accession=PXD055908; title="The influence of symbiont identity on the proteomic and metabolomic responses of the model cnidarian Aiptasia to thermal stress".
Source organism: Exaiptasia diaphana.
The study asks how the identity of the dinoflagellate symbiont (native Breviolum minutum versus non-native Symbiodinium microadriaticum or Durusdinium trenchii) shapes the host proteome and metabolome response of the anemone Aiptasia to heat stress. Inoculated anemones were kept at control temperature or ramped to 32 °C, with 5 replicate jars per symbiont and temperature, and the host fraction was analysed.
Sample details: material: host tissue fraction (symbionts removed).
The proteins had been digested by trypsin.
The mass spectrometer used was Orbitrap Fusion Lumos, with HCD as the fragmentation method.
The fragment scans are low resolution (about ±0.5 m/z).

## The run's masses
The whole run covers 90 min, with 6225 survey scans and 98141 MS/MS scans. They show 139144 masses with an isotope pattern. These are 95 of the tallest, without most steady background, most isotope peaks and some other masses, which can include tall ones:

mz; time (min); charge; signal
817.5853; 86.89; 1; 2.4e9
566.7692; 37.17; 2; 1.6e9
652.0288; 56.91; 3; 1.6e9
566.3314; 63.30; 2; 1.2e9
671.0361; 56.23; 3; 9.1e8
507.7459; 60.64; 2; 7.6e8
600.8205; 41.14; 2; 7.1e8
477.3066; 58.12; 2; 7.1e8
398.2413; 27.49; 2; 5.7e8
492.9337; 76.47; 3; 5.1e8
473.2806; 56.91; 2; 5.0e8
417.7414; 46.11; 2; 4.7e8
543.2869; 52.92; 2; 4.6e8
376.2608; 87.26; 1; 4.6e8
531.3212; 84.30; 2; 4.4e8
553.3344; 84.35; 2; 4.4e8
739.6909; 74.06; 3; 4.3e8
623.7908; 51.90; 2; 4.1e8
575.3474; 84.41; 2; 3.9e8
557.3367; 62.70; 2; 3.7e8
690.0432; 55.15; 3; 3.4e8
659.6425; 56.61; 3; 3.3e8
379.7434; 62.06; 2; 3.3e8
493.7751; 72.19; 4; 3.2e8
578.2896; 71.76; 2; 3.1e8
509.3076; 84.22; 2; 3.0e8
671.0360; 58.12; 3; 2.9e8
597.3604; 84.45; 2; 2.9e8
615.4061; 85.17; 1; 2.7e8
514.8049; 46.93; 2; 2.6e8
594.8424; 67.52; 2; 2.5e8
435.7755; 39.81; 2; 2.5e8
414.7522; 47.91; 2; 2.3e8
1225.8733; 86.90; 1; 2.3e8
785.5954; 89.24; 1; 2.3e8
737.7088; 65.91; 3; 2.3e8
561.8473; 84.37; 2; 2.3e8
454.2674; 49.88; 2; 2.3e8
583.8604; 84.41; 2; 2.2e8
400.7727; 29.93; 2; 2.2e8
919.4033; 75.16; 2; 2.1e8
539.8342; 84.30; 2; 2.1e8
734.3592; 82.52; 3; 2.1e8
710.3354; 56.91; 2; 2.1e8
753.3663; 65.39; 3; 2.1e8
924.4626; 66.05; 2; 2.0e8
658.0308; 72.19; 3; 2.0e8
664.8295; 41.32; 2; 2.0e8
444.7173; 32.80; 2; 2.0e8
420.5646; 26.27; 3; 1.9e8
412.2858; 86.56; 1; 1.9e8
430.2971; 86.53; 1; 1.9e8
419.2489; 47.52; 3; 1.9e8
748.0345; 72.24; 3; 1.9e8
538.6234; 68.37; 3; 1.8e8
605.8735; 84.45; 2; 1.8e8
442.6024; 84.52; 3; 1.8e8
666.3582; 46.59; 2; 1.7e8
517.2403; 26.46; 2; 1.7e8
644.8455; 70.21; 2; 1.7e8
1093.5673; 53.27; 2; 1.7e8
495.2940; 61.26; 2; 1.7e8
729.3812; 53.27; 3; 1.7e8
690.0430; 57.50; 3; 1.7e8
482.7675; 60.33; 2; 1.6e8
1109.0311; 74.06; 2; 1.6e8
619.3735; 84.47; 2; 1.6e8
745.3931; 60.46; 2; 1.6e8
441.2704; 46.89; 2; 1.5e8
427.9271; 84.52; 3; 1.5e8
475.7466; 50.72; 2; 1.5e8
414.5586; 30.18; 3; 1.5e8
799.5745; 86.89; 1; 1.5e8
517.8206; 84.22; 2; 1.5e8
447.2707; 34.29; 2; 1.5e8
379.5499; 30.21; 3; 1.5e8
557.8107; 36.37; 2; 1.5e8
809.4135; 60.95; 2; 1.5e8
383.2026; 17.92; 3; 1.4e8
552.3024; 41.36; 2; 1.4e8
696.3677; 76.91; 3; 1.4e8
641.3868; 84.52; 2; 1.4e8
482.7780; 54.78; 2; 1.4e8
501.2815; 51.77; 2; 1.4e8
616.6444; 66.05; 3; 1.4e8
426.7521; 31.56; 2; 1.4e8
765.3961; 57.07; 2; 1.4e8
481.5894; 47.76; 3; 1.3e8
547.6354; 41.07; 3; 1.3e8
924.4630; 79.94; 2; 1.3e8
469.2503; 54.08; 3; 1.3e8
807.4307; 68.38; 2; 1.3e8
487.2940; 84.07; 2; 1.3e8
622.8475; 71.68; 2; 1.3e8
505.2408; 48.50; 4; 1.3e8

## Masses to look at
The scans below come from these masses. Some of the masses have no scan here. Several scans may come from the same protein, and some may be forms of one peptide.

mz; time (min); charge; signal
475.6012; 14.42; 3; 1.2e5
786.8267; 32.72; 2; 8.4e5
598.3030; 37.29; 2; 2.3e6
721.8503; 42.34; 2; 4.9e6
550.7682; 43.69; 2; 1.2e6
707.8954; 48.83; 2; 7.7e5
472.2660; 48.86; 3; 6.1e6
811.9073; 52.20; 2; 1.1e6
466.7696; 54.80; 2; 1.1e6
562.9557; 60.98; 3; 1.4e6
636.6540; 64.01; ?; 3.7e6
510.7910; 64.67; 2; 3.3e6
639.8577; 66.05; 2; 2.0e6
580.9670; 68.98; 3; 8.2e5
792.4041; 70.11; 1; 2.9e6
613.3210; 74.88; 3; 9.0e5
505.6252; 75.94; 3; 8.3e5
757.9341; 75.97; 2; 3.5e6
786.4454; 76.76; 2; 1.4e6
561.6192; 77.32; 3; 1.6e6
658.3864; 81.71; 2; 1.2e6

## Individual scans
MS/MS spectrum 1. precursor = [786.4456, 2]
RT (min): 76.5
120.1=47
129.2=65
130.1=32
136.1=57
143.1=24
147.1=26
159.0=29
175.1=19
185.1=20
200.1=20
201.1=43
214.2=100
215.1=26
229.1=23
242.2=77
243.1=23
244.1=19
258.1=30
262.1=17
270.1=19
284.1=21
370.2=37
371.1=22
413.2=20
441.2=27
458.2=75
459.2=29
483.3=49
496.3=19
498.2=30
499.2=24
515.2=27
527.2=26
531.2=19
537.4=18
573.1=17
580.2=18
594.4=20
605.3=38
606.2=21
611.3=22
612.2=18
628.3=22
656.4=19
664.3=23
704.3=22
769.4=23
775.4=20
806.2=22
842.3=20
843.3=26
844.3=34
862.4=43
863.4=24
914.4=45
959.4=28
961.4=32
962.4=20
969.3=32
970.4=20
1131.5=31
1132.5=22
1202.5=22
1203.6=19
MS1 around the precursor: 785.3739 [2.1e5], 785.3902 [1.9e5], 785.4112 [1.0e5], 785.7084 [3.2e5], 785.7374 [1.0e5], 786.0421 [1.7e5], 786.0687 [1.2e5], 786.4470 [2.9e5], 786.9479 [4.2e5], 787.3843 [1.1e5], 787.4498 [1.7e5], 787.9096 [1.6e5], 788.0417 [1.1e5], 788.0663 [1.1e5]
Assignment: [Carbamidomethyl]-ALQAGLVSAVFPVDK
Assignment confidence: 0.80
Labelled peaks:
- a2, 214.2
- b2, 242.2
- y4, 458.2
- b1, 129.2
- Imm-F, 120.1
- y8, 862.4
- y5, 605.3
- b3, 370.2
- y9, 961.4
- y11, 1131.5
- b5, 498.2
- y4 isotope, 459.2
- b4, 441.2
- y1, 147.1
- y8 isotope, 863.4
- y6, 704.3
- y12, 1202.5
- y11 isotope, 1132.5
- b6, 611.3
- y7, 775.4
- a4, 413.2
- y9 isotope, 962.4
- y12 isotope, 1203.6
- y2, 262.1

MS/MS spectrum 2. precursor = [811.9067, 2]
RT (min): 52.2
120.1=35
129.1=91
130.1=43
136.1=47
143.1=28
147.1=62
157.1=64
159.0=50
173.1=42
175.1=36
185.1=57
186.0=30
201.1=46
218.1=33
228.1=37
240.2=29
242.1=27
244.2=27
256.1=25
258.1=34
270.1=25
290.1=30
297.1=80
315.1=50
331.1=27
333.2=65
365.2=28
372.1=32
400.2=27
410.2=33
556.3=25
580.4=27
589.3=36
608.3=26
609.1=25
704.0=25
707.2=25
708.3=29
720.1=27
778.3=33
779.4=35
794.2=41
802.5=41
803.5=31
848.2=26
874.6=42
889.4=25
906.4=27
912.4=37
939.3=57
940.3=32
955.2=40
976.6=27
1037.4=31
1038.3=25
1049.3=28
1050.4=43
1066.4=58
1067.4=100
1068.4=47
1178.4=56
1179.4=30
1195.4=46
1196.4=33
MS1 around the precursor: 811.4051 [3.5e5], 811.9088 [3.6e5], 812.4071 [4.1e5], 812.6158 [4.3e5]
Assignment: GGISIQQESDNYIAK
Assignment confidence: 0.99
Labelled peaks:
- y9, 1067.4
- y1-H2O, 129.1
- b4-H2O, 297.1
- y1, 147.1
- y8, 939.3
- b4, 315.1
- Imm-Y, 136.1
- y9 isotope, 1068.4
- y10, 1195.4
- prec-H2O++, 802.5
- b3, 228.1
- y10 isotope, 1196.4
- y2, 218.1
- b5-H2O, 410.2
- y8 isotope, 940.3
- y9-H2O, 1049.3
- y3, 331.1
- a5, 400.2
- y5, 608.3
- b6, 556.3

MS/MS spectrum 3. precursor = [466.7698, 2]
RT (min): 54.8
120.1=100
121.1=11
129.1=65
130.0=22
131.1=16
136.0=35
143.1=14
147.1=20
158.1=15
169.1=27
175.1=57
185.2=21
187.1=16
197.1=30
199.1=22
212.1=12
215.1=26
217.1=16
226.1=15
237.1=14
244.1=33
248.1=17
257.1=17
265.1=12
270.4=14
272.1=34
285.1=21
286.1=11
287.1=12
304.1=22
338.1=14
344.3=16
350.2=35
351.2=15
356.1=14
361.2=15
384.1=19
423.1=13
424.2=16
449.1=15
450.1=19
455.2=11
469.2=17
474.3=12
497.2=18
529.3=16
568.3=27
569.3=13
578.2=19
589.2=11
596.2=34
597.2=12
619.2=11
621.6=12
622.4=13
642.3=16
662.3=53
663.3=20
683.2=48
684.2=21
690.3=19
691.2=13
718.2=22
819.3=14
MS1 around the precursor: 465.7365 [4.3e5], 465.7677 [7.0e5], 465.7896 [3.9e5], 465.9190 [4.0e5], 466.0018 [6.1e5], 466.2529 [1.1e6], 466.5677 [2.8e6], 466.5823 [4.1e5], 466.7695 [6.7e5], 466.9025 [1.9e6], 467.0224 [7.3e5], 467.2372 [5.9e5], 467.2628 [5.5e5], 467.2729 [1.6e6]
Assignment: ELTDILTK
Assignment confidence: 0.85
Labelled peaks:
- y1-H2O, 129.1
- a2, 215.1
- y1, 147.1
- y6, 690.3
- y2, 248.1
- b3, 344.3
- y3, 361.2
- y4, 474.3
- y5, 589.2

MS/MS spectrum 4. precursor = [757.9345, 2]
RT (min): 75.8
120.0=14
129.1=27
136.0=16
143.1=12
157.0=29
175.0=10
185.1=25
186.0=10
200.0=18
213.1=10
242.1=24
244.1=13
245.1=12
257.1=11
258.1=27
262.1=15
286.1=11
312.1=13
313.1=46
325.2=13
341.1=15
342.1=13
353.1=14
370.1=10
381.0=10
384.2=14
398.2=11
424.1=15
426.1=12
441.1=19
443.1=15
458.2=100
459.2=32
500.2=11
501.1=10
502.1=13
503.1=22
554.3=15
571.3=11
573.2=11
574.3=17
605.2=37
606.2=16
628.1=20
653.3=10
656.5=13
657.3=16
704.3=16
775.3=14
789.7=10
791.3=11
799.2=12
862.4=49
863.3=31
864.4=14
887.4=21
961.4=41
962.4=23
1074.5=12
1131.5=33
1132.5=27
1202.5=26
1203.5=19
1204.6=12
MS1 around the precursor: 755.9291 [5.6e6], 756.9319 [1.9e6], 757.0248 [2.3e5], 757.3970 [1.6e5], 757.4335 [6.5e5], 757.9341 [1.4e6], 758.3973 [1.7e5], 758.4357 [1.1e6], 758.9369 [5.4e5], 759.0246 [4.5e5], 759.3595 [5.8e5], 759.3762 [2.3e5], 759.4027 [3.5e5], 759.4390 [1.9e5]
Assignment: ALQAGLVSAVFPVDK
Assignment confidence: 0.99
Labelled peaks:
- y4, 458.2
- y8, 862.4
- b3, 313.1
- y9, 961.4
- y5, 605.2
- y11, 1131.5
- y4 isotope, 459.2
- y8 isotope, 863.3
- a2, 157.0
- y11 isotope, 1132.5
- y1-H2O, 129.1
- y12, 1202.5
- b2, 185.1
- y9 isotope, 962.4
- y12 isotope, 1203.5
- b5, 441.1
- y6, 704.3
- y5 isotope, 606.2
- b6, 554.3
- b5-NH3, 424.1
- y2, 262.1
- Imm-F, 120.0
- y7, 775.3
- b4, 384.2
- y2-H2O, 244.1
- y10, 1074.5
- b7, 653.3

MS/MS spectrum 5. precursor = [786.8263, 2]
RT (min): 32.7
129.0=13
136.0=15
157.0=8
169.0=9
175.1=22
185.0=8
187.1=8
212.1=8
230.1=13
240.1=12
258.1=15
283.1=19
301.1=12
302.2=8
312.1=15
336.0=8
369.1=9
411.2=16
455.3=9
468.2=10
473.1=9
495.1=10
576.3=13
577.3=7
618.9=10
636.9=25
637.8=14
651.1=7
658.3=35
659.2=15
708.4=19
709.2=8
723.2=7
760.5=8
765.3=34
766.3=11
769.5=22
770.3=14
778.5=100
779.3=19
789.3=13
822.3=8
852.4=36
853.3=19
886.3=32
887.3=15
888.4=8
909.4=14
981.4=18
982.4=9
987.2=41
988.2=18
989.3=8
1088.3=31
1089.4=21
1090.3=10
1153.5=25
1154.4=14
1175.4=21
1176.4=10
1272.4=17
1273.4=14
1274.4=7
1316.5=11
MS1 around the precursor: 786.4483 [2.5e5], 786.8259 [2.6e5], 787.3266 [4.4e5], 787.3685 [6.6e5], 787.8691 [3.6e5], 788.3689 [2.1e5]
Assignment: EGNPSTTVEYC[Carbamidomethyl]C[Carbamidomethyl]R
Assignment confidence: 0.99
Labelled peaks:
- prec-NH3++, 778.5
- y7, 987.2
- y4, 658.3
- y6, 886.3
- y8, 1088.3
- y10++, 636.9
- y1, 175.1
- y8 isotope, 1089.4
- y9, 1175.4
- y7 isotope, 988.2
- y10, 1272.4
- Imm-Y, 136.0
- y4 isotope, 659.2
- y6 isotope, 887.3
- y10 isotope, 1273.4
- b3, 301.1
- y3, 495.1
- y9 isotope, 1176.4
- b2-H2O, 169.0
- y1-H2O, 157.0
- b2, 187.1

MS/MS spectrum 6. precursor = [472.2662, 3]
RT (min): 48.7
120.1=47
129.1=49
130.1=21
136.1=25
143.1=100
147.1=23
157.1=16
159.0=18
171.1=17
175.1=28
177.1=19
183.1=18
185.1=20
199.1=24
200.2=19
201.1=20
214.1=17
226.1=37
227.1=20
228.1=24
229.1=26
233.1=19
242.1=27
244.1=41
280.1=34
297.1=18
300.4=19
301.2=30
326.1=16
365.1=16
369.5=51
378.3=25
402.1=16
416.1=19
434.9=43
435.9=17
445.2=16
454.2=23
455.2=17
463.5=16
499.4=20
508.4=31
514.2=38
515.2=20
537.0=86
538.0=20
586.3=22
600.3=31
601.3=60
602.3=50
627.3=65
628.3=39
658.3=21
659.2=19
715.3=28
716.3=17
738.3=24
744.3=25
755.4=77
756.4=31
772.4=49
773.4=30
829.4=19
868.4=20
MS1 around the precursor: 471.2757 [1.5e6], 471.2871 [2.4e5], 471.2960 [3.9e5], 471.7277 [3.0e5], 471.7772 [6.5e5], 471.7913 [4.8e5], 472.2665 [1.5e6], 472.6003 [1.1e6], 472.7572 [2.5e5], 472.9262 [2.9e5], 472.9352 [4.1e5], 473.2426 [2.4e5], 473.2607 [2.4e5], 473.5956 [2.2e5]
Assignment: ENVGFIQLNRPK
Assignment confidence: 0.99
Labelled peaks:
- y9++, 537.0
- y6, 755.4
- y5, 627.3
- y1-H2O, 129.1
- Imm-F, 120.1
- y7++, 434.9
- y2 or b2, 244.1
- y4, 514.2
- y2-H2O, 226.1
- y6 isotope, 756.4
- y8++ or b9++, 508.4
- y6++, 378.3
- y6-NH3, 738.3
- y1, 147.1
- b10++ or y10++, 586.3
- b9-H2O++ or y8-H2O++, 499.4
- y7, 868.4

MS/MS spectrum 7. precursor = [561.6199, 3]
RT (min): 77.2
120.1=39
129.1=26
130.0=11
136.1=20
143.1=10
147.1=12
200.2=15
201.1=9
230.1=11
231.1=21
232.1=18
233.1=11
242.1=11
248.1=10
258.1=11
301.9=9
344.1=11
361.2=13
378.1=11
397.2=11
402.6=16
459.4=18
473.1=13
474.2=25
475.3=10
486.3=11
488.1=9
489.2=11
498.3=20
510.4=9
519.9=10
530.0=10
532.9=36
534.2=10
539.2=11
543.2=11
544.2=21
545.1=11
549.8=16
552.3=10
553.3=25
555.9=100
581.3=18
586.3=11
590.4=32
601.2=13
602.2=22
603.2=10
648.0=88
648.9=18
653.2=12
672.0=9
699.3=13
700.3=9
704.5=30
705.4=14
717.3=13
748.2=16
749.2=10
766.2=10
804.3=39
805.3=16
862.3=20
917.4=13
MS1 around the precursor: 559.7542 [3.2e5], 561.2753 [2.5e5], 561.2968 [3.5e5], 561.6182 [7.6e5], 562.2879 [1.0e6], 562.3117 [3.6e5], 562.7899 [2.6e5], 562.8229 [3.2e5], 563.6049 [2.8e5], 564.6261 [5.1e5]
Assignment: QFIDDFLSDKLEGR
Assignment confidence: 0.99
Labelled peaks:
- prec-H2O+++, 555.9
- y11++, 648.0
- Imm-F, 120.1
- y7, 804.3
- y9++, 532.9
- y10++, 590.4
- y12++, 704.5
- y4, 474.2
- y5, 602.2
- y8++, 459.4
- y7++, 402.6
- y7 isotope, 805.3
- b6-H2O, 748.2
- y6-H2O, 699.3
- y8, 917.4
- y6, 717.3
- b5-H2O, 601.2
- y3, 361.2
- y3-NH3, 344.1
- b2-H2O, 258.1
- b6, 766.2
- a2, 248.1
- b6-H2O isotope, 749.2
- y5 isotope, 603.2
- y4 isotope, 475.3

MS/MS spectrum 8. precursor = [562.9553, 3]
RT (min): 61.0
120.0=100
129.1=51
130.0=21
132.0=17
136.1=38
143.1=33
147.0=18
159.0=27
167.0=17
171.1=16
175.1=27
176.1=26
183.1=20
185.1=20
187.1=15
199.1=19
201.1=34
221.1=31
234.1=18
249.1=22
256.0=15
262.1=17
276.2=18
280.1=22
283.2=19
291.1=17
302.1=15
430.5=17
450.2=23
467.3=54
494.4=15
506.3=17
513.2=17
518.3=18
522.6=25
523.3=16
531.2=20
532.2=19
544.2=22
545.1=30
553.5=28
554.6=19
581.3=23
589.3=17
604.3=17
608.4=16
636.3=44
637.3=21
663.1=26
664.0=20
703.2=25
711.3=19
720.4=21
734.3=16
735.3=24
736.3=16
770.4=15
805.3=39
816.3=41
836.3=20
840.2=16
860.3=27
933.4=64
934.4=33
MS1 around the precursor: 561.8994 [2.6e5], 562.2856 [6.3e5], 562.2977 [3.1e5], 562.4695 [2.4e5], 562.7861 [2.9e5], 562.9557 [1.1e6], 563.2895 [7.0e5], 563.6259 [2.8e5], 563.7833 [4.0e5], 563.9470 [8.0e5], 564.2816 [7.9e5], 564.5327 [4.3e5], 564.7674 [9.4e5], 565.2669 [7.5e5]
Assignment: FTNFDEPTVSVFKR
Assignment confidence: 0.99
Labelled peaks:
- Imm-F, 120.0
- y8, 933.4
- y8++, 467.3
- y5, 636.3
- y8 isotope, 934.4
- a2, 221.1
- y1, 175.1
- y11++, 663.1
- y6, 735.3
- y3, 450.2
- b2, 249.1
- y5 isotope, 637.3
- y4-H2O, 531.2
- y7, 836.3
- y10++, 589.3
- y13++, 770.4

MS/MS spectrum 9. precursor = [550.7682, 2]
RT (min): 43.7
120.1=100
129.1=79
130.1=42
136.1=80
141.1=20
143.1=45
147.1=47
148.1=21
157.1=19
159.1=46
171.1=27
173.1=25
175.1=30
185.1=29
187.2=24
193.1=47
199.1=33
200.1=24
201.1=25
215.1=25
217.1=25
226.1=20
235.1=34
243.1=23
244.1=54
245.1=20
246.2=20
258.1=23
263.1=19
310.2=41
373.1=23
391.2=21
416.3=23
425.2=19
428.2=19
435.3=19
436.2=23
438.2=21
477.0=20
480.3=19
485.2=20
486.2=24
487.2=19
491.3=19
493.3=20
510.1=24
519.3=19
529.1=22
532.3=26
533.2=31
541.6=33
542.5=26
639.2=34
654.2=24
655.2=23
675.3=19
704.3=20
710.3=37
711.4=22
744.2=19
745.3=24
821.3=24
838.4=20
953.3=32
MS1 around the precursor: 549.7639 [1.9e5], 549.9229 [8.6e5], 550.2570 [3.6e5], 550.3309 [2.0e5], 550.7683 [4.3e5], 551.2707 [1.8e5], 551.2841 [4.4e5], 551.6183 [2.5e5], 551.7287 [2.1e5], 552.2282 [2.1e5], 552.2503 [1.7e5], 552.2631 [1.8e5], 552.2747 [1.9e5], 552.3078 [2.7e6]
Assignment: FDQATLDYK
Assignment confidence: 0.95
Labelled peaks:
- Imm-Y, 136.1
- y1-H2O, 129.1
- y1, 147.1
- y2, 310.2
- y6, 710.3
- a2, 235.1
- y5, 639.2
- prec-H2O++, 541.6
- y8, 953.3
- b3-H2O, 373.1
- y6 isotope, 711.4
- b3, 391.2
- y7, 838.4
- y3, 425.2
- b2, 263.1

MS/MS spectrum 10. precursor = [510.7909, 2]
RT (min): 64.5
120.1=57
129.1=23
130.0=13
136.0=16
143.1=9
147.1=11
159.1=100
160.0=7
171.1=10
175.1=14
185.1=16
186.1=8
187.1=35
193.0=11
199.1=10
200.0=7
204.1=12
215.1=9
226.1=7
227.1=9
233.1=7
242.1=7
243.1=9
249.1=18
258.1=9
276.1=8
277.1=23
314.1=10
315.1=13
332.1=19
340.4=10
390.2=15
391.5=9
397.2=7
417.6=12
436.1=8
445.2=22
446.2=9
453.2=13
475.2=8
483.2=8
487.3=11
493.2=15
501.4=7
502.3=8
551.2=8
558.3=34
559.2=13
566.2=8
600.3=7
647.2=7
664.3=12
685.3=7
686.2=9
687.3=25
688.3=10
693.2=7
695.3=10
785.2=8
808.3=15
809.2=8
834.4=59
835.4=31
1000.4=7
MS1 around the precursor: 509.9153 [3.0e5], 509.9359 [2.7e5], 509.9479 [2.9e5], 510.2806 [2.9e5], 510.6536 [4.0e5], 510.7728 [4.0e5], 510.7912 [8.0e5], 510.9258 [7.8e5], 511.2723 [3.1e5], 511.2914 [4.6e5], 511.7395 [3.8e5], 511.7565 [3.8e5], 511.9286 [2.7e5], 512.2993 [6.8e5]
Assignment: SVFELIQGK
Assignment confidence: 0.99
Labelled peaks:
- a2, 159.1
- y7, 834.4
- Imm-F, 120.1
- b2, 187.1
- y5, 558.3
- y7 isotope, 835.4
- y6, 687.3
- y1-H2O, 129.1
- y4, 445.2
- y3, 332.1
- y5 isotope, 559.2
- y3-NH3, 315.1
- y7++, 417.6
- y2, 204.1
- y1, 147.1
- y6 isotope, 688.3
- y3-H2O, 314.1

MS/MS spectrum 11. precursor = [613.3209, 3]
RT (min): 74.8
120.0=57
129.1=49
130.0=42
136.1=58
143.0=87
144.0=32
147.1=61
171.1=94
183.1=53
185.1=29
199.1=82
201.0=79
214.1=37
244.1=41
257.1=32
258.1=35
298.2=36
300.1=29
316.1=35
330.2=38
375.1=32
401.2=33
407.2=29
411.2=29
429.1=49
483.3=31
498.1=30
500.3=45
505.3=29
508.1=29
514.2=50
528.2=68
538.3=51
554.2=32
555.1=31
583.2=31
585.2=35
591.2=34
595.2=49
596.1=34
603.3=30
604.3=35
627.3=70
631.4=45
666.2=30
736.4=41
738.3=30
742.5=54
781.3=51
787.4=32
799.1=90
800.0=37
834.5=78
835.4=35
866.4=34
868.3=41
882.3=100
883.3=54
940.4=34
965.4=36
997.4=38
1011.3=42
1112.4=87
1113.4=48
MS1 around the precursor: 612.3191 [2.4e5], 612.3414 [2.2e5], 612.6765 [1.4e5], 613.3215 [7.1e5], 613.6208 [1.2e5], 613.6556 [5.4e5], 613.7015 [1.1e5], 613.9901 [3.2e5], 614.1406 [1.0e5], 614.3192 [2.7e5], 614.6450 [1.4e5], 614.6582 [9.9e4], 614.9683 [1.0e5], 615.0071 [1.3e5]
Assignment: VVVTDLVTETDQYVEK
Assignment confidence: 0.99
Labelled peaks:
- y7, 882.3
- a2, 171.1
- y9, 1112.4
- b2, 199.1
- b6, 627.3
- y1, 147.1
- Imm-Y, 136.1
- y7 isotope, 883.3
- y4, 538.3
- y6, 781.3
- b5, 514.2
- y1-H2O, 129.1
- y9 isotope, 1113.4
- y8, 1011.3
- b3, 298.2
- y3, 375.1
- y5, 666.2

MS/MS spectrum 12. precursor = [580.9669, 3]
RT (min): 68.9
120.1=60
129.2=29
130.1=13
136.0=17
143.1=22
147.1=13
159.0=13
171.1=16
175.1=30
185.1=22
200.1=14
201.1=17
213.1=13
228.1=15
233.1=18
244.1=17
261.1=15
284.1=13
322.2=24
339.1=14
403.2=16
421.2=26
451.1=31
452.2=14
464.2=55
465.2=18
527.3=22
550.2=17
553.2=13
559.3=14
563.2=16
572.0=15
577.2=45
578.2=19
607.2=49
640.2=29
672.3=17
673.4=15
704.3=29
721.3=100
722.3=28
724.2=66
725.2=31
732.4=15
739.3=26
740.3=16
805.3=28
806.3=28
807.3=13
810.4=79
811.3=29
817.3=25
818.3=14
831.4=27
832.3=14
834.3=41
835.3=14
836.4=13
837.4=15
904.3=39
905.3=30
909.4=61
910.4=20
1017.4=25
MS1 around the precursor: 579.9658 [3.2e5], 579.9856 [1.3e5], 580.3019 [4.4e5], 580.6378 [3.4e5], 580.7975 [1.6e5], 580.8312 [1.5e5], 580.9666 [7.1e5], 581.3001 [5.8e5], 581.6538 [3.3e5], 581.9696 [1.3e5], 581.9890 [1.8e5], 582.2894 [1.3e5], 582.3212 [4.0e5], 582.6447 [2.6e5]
Assignment: AAEKEFEVIFLSSDR
Assignment confidence: 0.99
Labelled peaks:
- y6, 724.2
- Imm-F, 120.1
- y4, 464.2
- y10++, 607.2
- y5, 577.2
- b8, 904.3
- y6 isotope, 725.2
- y1, 175.1
- b7, 805.3
- b2, 143.1
- y5 isotope, 578.2
- y4 isotope, 465.2
- a3, 244.1
- b7++, 403.2
- y7, 837.4

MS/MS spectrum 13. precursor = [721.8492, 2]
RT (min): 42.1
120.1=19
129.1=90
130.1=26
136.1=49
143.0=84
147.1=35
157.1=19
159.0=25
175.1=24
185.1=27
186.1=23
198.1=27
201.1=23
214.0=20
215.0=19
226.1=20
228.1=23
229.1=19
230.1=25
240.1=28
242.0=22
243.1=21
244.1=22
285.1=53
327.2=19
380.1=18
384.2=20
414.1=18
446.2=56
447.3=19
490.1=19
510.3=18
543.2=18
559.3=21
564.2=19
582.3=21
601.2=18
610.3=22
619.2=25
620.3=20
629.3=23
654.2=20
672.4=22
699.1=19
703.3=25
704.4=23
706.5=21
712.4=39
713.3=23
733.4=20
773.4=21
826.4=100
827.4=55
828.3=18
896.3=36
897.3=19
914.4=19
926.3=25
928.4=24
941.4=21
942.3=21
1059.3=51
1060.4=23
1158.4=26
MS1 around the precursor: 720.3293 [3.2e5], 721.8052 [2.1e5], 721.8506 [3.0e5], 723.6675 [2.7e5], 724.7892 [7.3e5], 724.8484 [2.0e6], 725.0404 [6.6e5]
Assignment: SDNGGADPGLLPSSR
Assignment confidence: 0.95
Labelled peaks:
- y8, 826.4
- y4, 446.2
- y8 isotope, 827.4
- b2-H2O, 185.1
- y1 or a2, 175.1
- y2-H2O, 244.1
- y6, 672.4
- y5, 559.3
- y9, 941.4
- y4 isotope, 447.3
- y1-H2O, 157.1
- b5-NH3, 414.1

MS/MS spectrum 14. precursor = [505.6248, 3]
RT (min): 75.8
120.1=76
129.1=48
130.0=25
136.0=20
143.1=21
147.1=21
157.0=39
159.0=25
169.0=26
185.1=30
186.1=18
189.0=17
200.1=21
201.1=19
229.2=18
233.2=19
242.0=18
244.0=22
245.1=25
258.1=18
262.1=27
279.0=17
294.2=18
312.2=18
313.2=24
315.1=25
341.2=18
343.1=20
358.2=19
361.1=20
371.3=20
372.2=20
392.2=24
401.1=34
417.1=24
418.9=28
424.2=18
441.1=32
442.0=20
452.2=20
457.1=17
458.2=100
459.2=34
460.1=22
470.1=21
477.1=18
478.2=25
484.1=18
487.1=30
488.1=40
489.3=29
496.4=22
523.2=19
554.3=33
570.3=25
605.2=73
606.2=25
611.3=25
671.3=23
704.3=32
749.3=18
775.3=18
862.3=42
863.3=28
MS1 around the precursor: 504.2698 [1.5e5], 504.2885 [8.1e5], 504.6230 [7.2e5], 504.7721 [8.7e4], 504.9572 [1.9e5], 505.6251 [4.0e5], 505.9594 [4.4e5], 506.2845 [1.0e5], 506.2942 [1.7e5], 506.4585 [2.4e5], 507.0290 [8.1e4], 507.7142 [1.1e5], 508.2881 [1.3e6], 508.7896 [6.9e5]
The same neutral mass as scan 4, at another charge and at about the same time. Shared peaks include that scan's b5, b6, y2, y4, y5, y6, y7 and y8.
Assignment: ALQAGLVSAVFPVDK
Assignment confidence: 0.99
Labelled peaks:
- y4, 458.2
- Imm-F, 120.1
- y5, 605.2
- y1-H2O, 129.1
- y8, 862.3
- a2, 157.0
- y4 isotope, 459.2
- b6, 554.3
- y6, 704.3
- b5, 441.1
- b2, 185.1
- y8 isotope, 863.3
- y2, 262.1
- y5 isotope, 606.2
- y2-NH3, 245.1
- b3, 313.2
- y2-H2O, 244.0
- y1, 147.1
- y3, 361.1
- y3-H2O, 343.1
- y7, 775.3

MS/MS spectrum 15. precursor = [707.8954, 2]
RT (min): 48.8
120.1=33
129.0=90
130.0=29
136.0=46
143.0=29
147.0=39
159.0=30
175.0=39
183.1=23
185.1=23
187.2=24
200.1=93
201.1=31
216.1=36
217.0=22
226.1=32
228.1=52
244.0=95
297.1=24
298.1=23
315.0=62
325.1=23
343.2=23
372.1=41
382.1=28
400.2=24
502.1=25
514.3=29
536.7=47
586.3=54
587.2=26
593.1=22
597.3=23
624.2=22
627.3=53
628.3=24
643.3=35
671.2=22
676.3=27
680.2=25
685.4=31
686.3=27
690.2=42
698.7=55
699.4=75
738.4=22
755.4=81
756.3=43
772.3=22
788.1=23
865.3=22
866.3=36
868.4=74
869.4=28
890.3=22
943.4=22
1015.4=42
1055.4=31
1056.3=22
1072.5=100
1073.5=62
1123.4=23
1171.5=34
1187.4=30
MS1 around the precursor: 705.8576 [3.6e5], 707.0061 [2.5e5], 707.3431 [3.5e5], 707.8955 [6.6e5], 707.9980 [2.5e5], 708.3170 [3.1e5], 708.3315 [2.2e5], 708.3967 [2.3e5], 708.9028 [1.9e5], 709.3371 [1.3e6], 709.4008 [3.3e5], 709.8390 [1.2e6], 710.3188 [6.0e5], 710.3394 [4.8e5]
The same neutral mass as scan 6, in a different charge state and at about the same time. The peaks in common include that scan's y1, y4, y5, y6, y7 and y9++.
Assignment: ENVGFIQLNRPK
Assignment confidence: 0.99
Labelled peaks:
- y9, 1072.5
- y2 or b2, 244.0
- y1-H2O, 129.0
- y6, 755.4
- y7, 868.4
- a3, 315.0
- y9 isotope, 1073.5
- prec-H2O++, 698.7
- y10++ or b10++, 586.3
- y5, 627.3
- y9++, 536.7
- y6 isotope, 756.3
- y8 or b9, 1015.4
- a4, 372.1
- y1, 147.0
- a2, 216.1
- y11++, 643.3
- b10 or y10, 1171.5
- Imm-F, 120.1
- y2-H2O or b2-H2O, 226.1
- y4, 514.3
- y7 isotope, 869.4
- b4-H2O or y3-H2O, 382.1
- y3 or b4, 400.2
- y5 isotope, 628.3
- b3-H2O, 325.1
- b3, 343.2
- y6-NH3, 738.4

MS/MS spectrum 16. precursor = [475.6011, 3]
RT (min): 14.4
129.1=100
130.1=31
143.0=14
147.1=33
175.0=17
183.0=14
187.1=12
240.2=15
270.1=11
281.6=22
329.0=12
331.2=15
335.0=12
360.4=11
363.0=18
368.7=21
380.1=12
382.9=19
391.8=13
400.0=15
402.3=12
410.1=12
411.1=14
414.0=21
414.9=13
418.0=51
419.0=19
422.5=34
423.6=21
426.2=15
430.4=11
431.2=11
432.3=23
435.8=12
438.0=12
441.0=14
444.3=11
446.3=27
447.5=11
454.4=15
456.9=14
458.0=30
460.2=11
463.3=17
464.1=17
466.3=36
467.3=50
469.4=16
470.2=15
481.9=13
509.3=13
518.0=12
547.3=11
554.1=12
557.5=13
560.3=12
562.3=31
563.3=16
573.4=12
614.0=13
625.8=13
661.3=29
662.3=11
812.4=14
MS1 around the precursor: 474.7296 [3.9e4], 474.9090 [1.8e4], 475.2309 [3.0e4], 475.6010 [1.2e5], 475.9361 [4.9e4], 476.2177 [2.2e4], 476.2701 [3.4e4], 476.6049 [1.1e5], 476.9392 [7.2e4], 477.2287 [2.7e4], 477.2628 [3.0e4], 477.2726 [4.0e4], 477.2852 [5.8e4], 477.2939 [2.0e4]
Assignment: SSHNKPLVVQSTK
Assignment confidence: 0.99
Labelled peaks:
- y1-H2O, 129.1
- y11+++, 418.0
- y1, 147.1
- y5, 562.3
- y6, 661.3
- b8++, 432.3
- b7++, 382.9
- y4, 463.3
- b2, 175.0
- b4, 426.2
- y6++, 331.2
- b9++, 481.9
- y11++, 625.8
- y10++, 557.5
- y6 isotope, 662.3

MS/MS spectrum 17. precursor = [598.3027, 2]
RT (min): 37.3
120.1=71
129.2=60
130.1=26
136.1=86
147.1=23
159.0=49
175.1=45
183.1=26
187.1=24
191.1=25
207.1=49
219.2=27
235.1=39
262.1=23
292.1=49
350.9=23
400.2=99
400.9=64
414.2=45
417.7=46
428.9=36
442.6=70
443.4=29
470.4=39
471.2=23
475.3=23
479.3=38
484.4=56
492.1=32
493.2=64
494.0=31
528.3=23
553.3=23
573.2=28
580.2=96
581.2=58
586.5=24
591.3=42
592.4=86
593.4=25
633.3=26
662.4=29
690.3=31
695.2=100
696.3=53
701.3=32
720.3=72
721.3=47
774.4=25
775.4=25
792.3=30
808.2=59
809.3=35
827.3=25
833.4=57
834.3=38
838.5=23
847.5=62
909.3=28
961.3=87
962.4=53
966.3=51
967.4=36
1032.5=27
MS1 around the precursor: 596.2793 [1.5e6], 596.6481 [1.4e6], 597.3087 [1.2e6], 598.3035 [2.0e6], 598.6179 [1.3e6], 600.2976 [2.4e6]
Assignment: YAGAIEVTESR
Assignment confidence: 0.99
Labelled peaks:
- y9, 961.3
- y6, 720.3
- y7, 833.4
- y9 isotope, 962.4
- a2, 207.1
- b3, 292.1
- y1, 175.1
- y5, 591.3
- b2, 235.1
- y7 isotope, 834.3
- y4, 492.1
- y5-H2O, 573.2
- y10, 1032.5
- y2, 262.1
- y4-NH3, 475.3

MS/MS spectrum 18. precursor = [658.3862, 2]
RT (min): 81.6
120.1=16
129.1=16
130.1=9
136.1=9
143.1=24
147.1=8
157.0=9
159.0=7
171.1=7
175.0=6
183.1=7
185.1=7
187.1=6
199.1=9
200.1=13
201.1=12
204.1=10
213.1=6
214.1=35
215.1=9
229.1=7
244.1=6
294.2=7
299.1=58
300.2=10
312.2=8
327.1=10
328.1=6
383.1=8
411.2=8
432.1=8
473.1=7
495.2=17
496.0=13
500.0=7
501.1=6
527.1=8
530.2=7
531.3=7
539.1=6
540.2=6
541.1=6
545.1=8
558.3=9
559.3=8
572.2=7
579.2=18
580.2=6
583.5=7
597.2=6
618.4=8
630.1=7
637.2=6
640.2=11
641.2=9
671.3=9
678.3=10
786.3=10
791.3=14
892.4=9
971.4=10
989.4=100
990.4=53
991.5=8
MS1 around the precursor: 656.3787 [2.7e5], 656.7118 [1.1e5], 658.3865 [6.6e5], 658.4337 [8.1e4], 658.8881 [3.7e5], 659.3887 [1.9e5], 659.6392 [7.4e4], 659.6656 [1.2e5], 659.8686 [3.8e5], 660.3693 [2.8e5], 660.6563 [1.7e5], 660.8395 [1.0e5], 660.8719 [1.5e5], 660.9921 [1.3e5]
Assignment: VGGIPTLVFLDGK
Assignment confidence: 0.99
Labelled peaks:
- y9, 989.4
- a4, 299.1
- y9 isotope, 990.4
- b3, 214.1
- y5, 579.2
- y9++, 495.2
- a2 or y1-H2O, 129.1
- Imm-F, 120.1
- y7, 791.3
- b4, 327.1
- y2, 204.1
- y6, 678.3
- b2, 157.0
- y8, 892.4
- y4, 432.1
- y1, 147.1
- y2-NH3, 187.1

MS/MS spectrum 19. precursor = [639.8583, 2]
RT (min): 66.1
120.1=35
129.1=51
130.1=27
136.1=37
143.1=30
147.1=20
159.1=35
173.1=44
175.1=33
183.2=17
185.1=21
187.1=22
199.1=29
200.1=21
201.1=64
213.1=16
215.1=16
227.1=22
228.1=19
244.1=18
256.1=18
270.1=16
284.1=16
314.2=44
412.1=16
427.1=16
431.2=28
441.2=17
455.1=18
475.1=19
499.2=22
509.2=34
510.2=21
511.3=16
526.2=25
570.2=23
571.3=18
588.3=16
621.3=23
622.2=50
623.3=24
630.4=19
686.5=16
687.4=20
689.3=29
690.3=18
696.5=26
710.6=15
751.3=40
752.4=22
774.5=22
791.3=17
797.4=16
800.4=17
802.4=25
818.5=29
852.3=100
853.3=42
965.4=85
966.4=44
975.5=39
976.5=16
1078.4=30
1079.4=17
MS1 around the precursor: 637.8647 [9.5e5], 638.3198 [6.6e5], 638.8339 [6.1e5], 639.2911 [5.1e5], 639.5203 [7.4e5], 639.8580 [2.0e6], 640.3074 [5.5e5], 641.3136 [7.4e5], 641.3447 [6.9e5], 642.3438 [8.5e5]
Assignment: SLIITELGYNR
Assignment confidence: 0.99
Labelled peaks:
- y7, 852.3
- y8, 965.4
- b2, 201.1
- y5, 622.2
- a2, 173.1
- b3, 314.2
- y8 isotope, 966.4
- y7 isotope, 853.3
- y6, 751.3
- Imm-Y, 136.1
- y4, 509.2
- y1, 175.1
- y9, 1078.4
- y5 isotope, 623.3
- y9 isotope, 1079.4
- b4 or y7++, 427.1

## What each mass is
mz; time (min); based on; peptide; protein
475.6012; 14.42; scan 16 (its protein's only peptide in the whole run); SSHNKPLVVQSTK; Gamma-sarcoglycan (A0A913X309) (rests on one peptide)
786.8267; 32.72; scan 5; EGNPSTTVEYC[Carbamidomethyl]C[Carbamidomethyl]R; MACPF domain-containing protein (A0A913YUD5)
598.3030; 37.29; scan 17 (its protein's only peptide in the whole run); YAGAIEVTESR; PID domain-containing protein (A0A913Y9R2) (rests on one peptide)
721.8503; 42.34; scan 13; SDNGGADPGLLPSSR; MACPF domain-containing protein (A0A913YUD5)
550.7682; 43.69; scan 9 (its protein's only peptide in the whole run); FDQATLDYK; non-specific serine/threonine protein kinase (A0A913WT59) (rests on one peptide)
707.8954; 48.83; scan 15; ENVGFIQLNRPK; Enoyl-CoA hydratase, mitochondrial (A0A913Y3E0)
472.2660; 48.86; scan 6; ENVGFIQLNRPK; Enoyl-CoA hydratase, mitochondrial (A0A913Y3E0)
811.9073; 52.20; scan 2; GGISIQQESDNYIAK; Macro domain-containing protein (A0A913X263)
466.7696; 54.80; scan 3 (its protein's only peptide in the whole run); ELTDILTK; sphinganine-1-phosphate aldolase (A0A913XGL0) (rests on one peptide)
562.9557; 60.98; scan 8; FTNFDEPTVSVFKR; Macro domain-containing protein (A0A913X263)
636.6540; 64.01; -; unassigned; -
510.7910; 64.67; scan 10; SVFELIQGK; Nucleoredoxin (A0A913XTS7)
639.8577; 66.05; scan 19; SLIITELGYNR; Inositol-1-monophosphatase (A0A913XLZ8)
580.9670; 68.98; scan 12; AAEKEFEVIFLSSDR; Nucleoredoxin (A0A913XTS7)
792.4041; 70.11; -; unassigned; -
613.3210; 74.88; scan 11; VVVTDLVTETDQYVEK; Inositol-1-monophosphatase (A0A913XLZ8)
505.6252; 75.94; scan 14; ALQAGLVSAVFPVDK; Enoyl-CoA hydratase, mitochondrial (A0A913Y3E0)
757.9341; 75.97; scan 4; ALQAGLVSAVFPVDK; Enoyl-CoA hydratase, mitochondrial (A0A913Y3E0)
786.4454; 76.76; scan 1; [Carbamidomethyl]-ALQAGLVSAVFPVDK (uncertain); Enoyl-CoA hydratase, mitochondrial (A0A913Y3E0), if the peptide is right
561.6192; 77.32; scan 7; QFIDDFLSDKLEGR; Nucleoredoxin (A0A913XTS7)
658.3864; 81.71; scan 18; VGGIPTLVFLDGK; Nucleoredoxin (A0A913XTS7)

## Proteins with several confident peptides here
- Scans 2 and 8: 2 peptides of Macro domain-containing protein (A0A913X263). These scans cover residues 98-112 and 214-227 of its 250 residues.
- Scans 4, 6, 14 and 15: 2 peptides of Enoyl-CoA hydratase, mitochondrial (A0A913Y3E0). These scans cover residues 49-60 and 207-221 of its 294 residues. Scan 1 may belong here too.
- Scans 5 and 13: 2 peptides of MACPF domain-containing protein (A0A913YUD5). These scans cover residues 63-77 and 493-505 of its 585 residues.
- Scans 7, 10, 12 and 18: 4 peptides of Nucleoredoxin (A0A913XTS7). These scans cover residues 111-123, 151-159, 206-220 and 400-413 of its 416 residues.
- Scans 11 and 19: 2 peptides of Inositol-1-monophosphatase (A0A913XLZ8). These scans cover residues 39-54 and 159-169 of its 278 residues.